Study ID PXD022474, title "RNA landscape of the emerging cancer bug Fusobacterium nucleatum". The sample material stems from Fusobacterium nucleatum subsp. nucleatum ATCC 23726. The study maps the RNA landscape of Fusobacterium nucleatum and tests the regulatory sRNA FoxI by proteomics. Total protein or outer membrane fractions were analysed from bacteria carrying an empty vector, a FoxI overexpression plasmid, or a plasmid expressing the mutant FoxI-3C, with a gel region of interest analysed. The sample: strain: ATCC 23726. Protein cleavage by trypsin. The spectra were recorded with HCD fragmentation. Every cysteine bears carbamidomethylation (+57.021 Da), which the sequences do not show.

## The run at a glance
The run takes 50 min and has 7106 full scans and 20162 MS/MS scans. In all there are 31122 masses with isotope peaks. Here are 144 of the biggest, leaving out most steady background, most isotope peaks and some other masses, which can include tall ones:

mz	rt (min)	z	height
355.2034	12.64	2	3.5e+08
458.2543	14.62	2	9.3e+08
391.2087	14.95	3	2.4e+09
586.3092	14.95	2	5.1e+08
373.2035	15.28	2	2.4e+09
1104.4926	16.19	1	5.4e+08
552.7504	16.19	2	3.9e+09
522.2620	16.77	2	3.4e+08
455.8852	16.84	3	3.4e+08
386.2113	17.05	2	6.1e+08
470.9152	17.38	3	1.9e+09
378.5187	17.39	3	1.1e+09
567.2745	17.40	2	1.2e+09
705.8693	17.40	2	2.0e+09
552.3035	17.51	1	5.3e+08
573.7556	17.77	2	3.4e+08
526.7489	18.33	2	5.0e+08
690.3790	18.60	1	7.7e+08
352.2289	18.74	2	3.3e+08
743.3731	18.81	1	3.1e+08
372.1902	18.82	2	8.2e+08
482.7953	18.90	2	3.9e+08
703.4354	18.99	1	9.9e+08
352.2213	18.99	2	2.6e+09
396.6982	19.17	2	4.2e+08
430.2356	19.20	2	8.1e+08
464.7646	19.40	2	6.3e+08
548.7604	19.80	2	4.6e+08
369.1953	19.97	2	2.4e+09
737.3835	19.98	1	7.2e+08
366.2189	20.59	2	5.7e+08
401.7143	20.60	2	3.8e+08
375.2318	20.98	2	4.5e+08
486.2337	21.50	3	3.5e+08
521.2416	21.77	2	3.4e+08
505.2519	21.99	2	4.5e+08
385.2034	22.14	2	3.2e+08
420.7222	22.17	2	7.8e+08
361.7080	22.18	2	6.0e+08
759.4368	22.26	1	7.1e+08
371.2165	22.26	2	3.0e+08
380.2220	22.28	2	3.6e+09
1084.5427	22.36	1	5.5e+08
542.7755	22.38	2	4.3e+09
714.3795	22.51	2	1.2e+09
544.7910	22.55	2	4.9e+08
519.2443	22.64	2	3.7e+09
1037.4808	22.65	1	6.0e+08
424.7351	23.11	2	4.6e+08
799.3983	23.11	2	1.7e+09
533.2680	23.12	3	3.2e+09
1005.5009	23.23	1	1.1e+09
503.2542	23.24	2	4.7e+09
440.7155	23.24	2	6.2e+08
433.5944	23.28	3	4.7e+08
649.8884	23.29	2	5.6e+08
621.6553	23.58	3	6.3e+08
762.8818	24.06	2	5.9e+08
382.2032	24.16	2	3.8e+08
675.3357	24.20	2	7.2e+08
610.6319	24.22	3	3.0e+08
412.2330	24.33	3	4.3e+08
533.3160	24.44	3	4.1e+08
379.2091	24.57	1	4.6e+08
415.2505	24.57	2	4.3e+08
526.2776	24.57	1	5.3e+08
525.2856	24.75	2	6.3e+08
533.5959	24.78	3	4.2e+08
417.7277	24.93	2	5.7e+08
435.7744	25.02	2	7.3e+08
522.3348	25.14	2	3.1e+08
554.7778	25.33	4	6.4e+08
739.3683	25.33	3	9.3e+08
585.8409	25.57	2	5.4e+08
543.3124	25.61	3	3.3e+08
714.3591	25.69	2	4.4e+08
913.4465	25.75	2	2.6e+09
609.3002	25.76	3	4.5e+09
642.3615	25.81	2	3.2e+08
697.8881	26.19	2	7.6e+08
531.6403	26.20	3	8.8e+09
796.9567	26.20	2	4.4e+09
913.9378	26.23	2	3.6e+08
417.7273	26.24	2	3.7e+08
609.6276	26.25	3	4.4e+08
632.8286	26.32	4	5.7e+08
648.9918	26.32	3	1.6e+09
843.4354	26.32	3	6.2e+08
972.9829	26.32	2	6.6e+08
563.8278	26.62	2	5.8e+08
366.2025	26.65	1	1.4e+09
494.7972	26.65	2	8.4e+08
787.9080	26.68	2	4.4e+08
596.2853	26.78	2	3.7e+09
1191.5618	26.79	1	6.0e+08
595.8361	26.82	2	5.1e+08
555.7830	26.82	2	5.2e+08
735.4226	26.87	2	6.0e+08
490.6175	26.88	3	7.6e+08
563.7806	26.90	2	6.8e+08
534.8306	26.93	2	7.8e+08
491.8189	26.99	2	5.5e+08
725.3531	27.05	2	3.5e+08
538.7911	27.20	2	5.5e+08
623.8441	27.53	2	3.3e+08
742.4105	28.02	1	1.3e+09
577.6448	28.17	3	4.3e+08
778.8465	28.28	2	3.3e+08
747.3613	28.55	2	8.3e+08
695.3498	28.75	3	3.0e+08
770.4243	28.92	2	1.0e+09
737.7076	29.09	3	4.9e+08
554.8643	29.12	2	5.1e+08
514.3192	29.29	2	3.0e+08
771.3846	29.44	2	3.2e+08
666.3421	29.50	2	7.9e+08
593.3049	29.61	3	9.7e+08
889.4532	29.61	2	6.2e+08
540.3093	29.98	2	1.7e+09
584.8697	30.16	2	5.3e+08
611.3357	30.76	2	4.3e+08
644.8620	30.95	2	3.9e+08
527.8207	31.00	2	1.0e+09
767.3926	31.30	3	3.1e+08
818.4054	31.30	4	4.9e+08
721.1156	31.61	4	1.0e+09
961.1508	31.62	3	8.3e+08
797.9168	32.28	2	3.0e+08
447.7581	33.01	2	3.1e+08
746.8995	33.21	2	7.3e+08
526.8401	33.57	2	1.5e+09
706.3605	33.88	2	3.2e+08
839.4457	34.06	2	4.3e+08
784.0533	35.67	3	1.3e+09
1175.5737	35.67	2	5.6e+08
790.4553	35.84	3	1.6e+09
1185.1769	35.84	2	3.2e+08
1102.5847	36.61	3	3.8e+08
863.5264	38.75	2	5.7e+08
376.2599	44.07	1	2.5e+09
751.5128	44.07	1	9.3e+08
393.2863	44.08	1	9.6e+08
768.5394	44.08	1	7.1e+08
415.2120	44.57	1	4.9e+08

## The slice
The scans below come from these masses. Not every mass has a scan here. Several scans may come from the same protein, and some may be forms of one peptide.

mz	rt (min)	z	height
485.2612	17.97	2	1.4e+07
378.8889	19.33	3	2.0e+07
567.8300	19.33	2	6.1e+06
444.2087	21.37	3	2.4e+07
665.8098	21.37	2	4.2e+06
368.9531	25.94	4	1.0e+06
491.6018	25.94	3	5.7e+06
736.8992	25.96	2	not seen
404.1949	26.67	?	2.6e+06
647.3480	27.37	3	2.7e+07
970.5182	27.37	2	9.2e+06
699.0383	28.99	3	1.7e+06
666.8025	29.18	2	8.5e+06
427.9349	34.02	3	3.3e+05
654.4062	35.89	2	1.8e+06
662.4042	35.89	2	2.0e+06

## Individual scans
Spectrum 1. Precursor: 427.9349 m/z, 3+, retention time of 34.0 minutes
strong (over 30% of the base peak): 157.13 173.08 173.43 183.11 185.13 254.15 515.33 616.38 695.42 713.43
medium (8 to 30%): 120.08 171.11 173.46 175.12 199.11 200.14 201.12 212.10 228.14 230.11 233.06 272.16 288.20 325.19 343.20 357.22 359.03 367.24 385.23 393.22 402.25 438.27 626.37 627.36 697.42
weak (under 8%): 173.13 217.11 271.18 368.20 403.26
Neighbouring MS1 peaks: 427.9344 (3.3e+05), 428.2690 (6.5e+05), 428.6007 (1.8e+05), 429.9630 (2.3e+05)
Suggested sequence: ALLSAIPTINIR, very high
Annotated peaks: 157.13 [a2], 171.11 [int. PT-28], 173.13 [int. LS-28], 175.12 [y1], 183.11 [int. LS-18], 185.13 [b2], 199.11 [int. PT], 200.14 [int. IN-28], 201.12 [int. LS], 228.14 [int. IN], 254.15 [int. LSA-18], 271.18 [y2-17], 272.16 [int. LSA], 288.20 [y2], 357.22 [y6^2+], 367.24 [b4-18], 402.25 [y3], 438.27 [b5-18], 515.33 [y4], 616.38 [y5], 695.42 [y6-18], 713.43 [y6]

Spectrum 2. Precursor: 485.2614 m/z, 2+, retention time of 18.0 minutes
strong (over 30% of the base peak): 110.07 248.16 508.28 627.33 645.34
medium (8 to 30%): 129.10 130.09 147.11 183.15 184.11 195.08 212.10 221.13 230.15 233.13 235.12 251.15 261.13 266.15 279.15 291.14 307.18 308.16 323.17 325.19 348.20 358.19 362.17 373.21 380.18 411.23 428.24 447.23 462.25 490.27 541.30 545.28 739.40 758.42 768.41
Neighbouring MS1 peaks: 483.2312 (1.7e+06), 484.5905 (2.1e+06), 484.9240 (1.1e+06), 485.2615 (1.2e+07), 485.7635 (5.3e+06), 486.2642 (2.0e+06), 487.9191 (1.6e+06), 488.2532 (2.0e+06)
Suggested sequence: NPIHPYTK, very high
Annotated peaks: 110.07 [imm(H)], 129.10 [y1-18], 130.09 [y1-17], 147.11 [y1], 184.11 [a2], 195.08 [b2-17], 212.10 [b2], 230.15 [y2-18], 233.13 [int. PY-28], 235.12 [int. HP], 248.16 [y2], 251.15 [int. IH], 261.13 [int. PY], 307.18 [b3-18], 308.16 [b3-17], 323.17 [y5^2+], 325.19 [b3], 348.20 [int. PIH], 362.17 [int. PYT], 411.23 [y3], 428.24 [y7^2+], 462.25 [b4], 490.27 [y4-18], 508.28 [y4], 627.33 [y5-18], 645.34 [y5], 758.42 [y6]

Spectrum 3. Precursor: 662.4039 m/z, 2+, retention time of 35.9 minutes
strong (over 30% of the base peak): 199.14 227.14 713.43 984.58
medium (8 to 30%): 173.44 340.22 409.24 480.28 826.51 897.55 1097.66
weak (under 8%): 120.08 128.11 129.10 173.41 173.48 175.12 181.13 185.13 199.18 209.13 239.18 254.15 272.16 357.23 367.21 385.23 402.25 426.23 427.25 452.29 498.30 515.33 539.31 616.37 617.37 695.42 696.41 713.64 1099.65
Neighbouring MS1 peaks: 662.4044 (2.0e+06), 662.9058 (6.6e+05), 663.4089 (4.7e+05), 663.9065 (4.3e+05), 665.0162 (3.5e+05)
Compared with scan 1, this peptide measures about 42.01 Da heavier. The peaks in common include that scan's y1, y3, y4, y5 and y6. Shifted by that mass: scan 1's b2 to 227.14.
Suggested sequence: (ac)-ALLSAIPTINIR, high
Annotated peaks: 175.12 [y1], 185.13 [int. AI], 199.14 [a2], 209.13 [b2-18], 227.14 [b2], 254.15 [int. LSA-18], 272.16 [int. LSA], 340.22 [b3], 402.25 [y3], 409.24 [b4-18], 426.23 [int. PTIN], 427.25 [b4], 480.28 [b5-18], 498.30 [b5], 515.33 [y4], 616.37 [y5], 695.42 [y6-18], 696.41 [y6-17], 713.43 [y6], 826.51 [y7], 897.55 [y8], 984.58 [y9], 1097.66 [y10]

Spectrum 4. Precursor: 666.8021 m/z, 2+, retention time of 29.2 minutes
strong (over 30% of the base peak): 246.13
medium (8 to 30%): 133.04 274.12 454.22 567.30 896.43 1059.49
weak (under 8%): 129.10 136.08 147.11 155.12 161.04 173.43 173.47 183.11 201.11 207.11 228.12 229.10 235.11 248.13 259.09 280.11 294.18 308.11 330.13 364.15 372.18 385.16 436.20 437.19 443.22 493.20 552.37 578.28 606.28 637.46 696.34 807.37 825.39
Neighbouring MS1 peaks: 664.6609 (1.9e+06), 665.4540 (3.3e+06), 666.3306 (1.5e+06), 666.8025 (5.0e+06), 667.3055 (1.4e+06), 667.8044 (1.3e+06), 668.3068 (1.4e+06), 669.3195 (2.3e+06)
Suggested sequence: CIYAEEICFK, very high
Annotated peaks: 129.10 [y1-18], 133.04 [a1], 136.08 [imm(Y)], 147.11 [y1], 207.11 [int. YA-28], 235.11 [int. YA], 246.13 [a2], 259.09 [int. EE], 274.12 [b2], 280.11 [int. CF-28], 294.18 [y2], 308.11 [int. CF], 330.13 [int. AEE], 364.15 [int. YAE], 372.18 [int. EEI], 436.20 [y3-18], 437.19 [b3], 443.22 [int. AEEI], 454.22 [y3], 493.20 [int. YAEE], 567.30 [y4], 696.34 [y5], 807.37 [y6-18], 825.39 [y6], 896.43 [y7], 1059.49 [y8]

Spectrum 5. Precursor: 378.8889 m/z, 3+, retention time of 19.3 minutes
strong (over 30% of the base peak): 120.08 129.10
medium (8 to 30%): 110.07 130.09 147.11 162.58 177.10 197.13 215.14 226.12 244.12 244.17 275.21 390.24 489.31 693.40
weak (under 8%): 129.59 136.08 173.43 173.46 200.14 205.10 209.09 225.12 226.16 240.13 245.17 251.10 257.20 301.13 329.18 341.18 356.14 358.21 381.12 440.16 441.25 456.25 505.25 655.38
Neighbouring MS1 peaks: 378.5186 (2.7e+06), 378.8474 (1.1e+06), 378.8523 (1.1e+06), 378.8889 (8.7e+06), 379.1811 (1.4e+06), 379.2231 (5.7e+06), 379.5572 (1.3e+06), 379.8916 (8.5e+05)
Suggested sequence: AKELGFVDKK, very high
Annotated peaks: 120.08 [imm(F)], 129.10 [y1-18], 129.59 [y2-17^2+], 130.09 [y1-17], 147.11 [y1], 200.14 [b2], 257.20 [y2-18], 275.21 [y2], 329.18 [b3], 390.24 [y3], 489.31 [y4], 693.40 [y6]

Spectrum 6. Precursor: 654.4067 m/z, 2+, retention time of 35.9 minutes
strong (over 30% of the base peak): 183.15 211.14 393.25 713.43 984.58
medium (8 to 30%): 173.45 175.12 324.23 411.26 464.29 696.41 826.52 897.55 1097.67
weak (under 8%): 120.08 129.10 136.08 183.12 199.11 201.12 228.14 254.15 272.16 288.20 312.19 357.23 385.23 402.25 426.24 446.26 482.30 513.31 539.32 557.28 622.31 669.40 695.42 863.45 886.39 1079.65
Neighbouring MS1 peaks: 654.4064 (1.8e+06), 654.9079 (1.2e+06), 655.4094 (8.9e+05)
Compared with scan 1, this peptide measures about 26.02 Da heavier. The peaks in common include scan 1's y1, y2, y3 and y6. Shifted by that mass: scan 1's b2 to 211.14.
Suggested sequence: (+26)-ALLSAIPTINIR, high
Annotated peaks: 175.12 [y1], 183.15 [a2], 199.11 [int. PT], 201.12 [int. LS], 211.14 [b2], 228.14 [int. IN], 254.15 [int. LSA-18], 272.16 [int. LSA], 288.20 [y2], 312.19 [int. IPT], 324.23 [b3], 393.25 [b4-18], 402.25 [y3], 411.26 [b4], 426.24 [int. PTIN], 464.29 [b5-18], 482.30 [b5], 539.32 [int. PTINI], 695.42 [y6-18], 696.41 [y6-17], 713.43 [y6], 826.52 [y7], 897.55 [y8], 984.58 [y9], 1079.65 [y10-18], 1097.67 [y10]

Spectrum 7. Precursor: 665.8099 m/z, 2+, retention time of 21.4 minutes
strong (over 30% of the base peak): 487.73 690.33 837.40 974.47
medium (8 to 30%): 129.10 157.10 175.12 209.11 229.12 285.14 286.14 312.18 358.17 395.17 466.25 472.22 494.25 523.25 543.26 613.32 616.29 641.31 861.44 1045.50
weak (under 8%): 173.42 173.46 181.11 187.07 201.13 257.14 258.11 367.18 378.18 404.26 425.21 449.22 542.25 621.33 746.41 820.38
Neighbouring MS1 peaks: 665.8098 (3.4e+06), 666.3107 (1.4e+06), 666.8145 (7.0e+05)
Suggested sequence: VGEAHFFACHR, very high
Annotated peaks: 129.10 [a2], 157.10 [b2], 175.12 [y1], 181.11 [int. AH-28], 187.07 [int. GE], 209.11 [int. AH], 257.14 [int. HF-28], 258.11 [int. GEA], 285.14 [int. HF], 286.14 [b3], 312.18 [y2], 395.17 [int. GEAH], 466.25 [a5], 472.22 [y3], 487.73 [y7^2+], 494.25 [b5], 523.25 [y8^2+], 543.26 [y4], 613.32 [a6], 616.29 [y10^2+], 641.31 [b6], 690.33 [y5], 820.38 [y6-17], 837.40 [y6], 974.47 [y7], 1045.50 [y8]

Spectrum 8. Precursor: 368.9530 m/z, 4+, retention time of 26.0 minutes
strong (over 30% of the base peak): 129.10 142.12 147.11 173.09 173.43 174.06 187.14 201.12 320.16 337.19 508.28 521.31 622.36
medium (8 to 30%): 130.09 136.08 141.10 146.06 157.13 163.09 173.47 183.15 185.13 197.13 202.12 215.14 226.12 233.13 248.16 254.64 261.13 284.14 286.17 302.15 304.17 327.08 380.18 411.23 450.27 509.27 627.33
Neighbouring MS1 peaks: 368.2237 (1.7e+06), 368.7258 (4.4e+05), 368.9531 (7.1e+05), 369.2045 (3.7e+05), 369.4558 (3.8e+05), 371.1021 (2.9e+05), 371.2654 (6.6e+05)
Against scan 2, this peptide measures about 503.27 Da heavier. Recurring here: that scan's y1, y2, y3 and y4.
Suggested sequence: DLFKNPIHPYTK, high
Annotated peaks: 129.10 [y1-18], 130.09 [y1-17], 136.08 [imm(Y)], 147.11 [y1], 201.12 [a2], 248.16 [y2], 254.64 [y4^2+], 411.23 [y3], 508.28 [y4], 627.33 [y5-18]

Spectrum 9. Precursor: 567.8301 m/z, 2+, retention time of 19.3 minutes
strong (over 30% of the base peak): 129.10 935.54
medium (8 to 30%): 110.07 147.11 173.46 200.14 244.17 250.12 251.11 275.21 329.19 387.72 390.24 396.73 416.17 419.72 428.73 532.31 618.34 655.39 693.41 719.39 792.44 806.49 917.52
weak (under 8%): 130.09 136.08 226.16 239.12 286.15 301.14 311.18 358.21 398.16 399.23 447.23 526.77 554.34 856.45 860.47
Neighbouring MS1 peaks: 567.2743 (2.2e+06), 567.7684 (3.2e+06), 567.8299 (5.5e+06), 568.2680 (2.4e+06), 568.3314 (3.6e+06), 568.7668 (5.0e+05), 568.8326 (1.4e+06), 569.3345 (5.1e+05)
The same neutral mass as scan 5, in a different charge state and at about the same time. Shared peaks include scan 5's b2, b3, y1, y2, y3 and y6.
Suggested sequence: AKELGFVDKK, very high
Annotated peaks: 129.10 [y1-18], 130.09 [y1-17], 147.11 [y1], 200.14 [b2], 275.21 [y2], 311.18 [b3-18], 329.19 [b3], 390.24 [y3], 447.23 [int. ELGF], 693.41 [y6], 806.49 [y7], 860.47 [b8], 917.52 [y8-18], 935.54 [y8]
Probable second peptide in the scan: NYHTLM(ox)NPK (2+), giving 244.17 [y2], 358.21 [y3], 618.34 [y5], 719.39 [y6], 856.45 [y7]

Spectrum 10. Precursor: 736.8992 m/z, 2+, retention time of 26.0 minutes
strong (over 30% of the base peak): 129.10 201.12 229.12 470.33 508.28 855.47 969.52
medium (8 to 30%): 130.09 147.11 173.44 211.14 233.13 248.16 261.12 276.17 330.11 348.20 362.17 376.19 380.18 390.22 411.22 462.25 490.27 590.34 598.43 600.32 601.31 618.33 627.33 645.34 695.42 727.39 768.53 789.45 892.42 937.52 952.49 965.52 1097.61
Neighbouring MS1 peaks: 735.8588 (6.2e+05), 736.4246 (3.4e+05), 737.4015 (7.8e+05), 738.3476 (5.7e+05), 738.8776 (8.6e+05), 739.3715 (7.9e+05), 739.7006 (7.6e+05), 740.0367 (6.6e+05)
The same neutral mass as scan 8, in a different charge state and at about the same time. Recurring here: scan 8's y1, y2, y3 and y4.
Suggested sequence: DLFKNPIHPYTK, very high
Annotated peaks: 129.10 [y1-18], 130.09 [y1-17], 147.11 [y1], 201.12 [a2], 211.14 [int. PI], 229.12 [b2], 233.13 [int. PY-28], 248.16 [y2], 261.12 [int. PY], 276.17 [int. FK], 348.20 [int. PIH], 362.17 [int. PYT], 376.19 [b3], 390.22 [int. FKN], 411.22 [y3], 462.25 [int. NPIH], 490.27 [y4-18], 508.28 [y4], 618.33 [b5], 627.33 [y5-18], 645.34 [y5], 855.47 [y7], 952.49 [y8-17], 965.52 [b8], 969.52 [y8], 1097.61 [y9]

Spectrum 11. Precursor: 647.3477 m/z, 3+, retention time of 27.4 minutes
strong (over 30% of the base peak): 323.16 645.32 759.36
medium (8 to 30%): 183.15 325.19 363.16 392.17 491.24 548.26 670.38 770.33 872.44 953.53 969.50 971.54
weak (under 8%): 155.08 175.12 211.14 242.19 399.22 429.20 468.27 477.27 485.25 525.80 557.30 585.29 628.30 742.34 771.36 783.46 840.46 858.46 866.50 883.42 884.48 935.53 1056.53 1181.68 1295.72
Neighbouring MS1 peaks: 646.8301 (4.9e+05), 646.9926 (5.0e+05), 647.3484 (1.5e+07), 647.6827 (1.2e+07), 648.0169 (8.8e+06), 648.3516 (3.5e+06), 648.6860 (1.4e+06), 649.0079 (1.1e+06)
Suggested sequence: IKLEGEITSPINPGVGCR, very high
Annotated peaks: 155.08 [int. PG], 175.12 [y1], 183.15 [int. PI-28], 211.14 [int. PI], 242.19 [b2], 323.16 [y6^2+], 325.19 [int. PIN], 392.17 [y3], 399.22 [int. ITSP], 429.20 [int. LEGE], 477.27 [b9-18^2+], 485.25 [y9^2+], 491.24 [y4], 525.80 [b10-18^2+], 548.26 [y5], 628.30 [y6-17], 645.32 [y6], 670.38 [b6], 742.34 [y7-17], 759.36 [y7], 783.46 [b7], 866.50 [b8-18], 872.44 [y8], 953.53 [b9-18], 969.50 [y9], 971.54 [b9], 1056.53 [y10], 1181.68 [b11], 1295.72 [b12]

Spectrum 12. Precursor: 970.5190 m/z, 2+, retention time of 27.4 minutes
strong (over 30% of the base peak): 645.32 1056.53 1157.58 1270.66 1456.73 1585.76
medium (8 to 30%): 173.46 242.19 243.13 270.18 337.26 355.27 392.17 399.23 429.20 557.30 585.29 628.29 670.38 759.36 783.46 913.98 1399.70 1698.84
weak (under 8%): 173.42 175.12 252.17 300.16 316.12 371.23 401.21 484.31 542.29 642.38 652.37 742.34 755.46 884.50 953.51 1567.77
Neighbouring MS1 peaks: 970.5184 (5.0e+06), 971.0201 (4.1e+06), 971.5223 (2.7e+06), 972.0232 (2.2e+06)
The same neutral mass as scan 11, at another charge and at about the same time. The peaks in common include scan 11's b2, b6, b7, y1, y3, y6, y7 and y10.
Suggested sequence: IKLEGEITSPINPGVGCR, very high
Annotated peaks: 175.12 [y1], 242.19 [b2], 243.13 [int. LE], 300.16 [int. LEG], 316.12 [int. EGE], 337.26 [b3-18], 355.27 [b3], 371.23 [int. KLE], 392.17 [y3], 399.23 [int. ITSP], 401.21 [int. GEIT], 429.20 [int. LEGE], 484.31 [b4], 628.29 [y6-17], 642.38 [a6], 645.32 [y6], 652.37 [b6-18], 670.38 [b6], 742.34 [y7-17], 755.46 [a7], 759.36 [y7], 783.46 [b7], 884.50 [b8], 913.98 [y17^2+], 1056.53 [y10], 1157.58 [y11], 1270.66 [y12], 1399.70 [y13], 1456.73 [y14], 1567.77 [y15-18], 1585.76 [y15], 1698.84 [y16]

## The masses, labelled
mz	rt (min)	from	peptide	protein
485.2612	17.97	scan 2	NPIHPYTK	oppF4
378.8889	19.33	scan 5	AKELGFVDKK	oppF4
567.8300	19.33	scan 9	AKELGFVDKK	oppF4
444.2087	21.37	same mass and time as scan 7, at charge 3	VGEAHFFACHR	oppF4
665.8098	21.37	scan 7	VGEAHFFACHR	oppF4
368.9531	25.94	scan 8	DLFKNPIHPYTK	oppF4
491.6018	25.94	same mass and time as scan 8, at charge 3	DLFKNPIHPYTK	oppF4
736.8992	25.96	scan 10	DLFKNPIHPYTK	oppF4
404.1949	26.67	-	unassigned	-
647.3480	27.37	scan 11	IKLEGEITSPINPGVGCR	oppF4
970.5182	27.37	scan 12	IKLEGEITSPINPGVGCR	oppF4
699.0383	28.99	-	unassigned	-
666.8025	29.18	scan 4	CIYAEEICFK	oppF4
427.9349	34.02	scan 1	ALLSAIPTINIR	oppF4
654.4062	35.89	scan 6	(+26)-ALLSAIPTINIR	oppF4
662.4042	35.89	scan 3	(ac)-ALLSAIPTINIR	oppF4

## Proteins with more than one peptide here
- Scans 1, 2, 3, 4, 5, 6, 7, 8, 9, 10, 11 and 12: 7 peptides of ABC transporter, ATP-binding protein (oppF4, D5RBU9). These scans cover residues 236-259, 265-282, 287-296 and 304-324 of its 324 residues.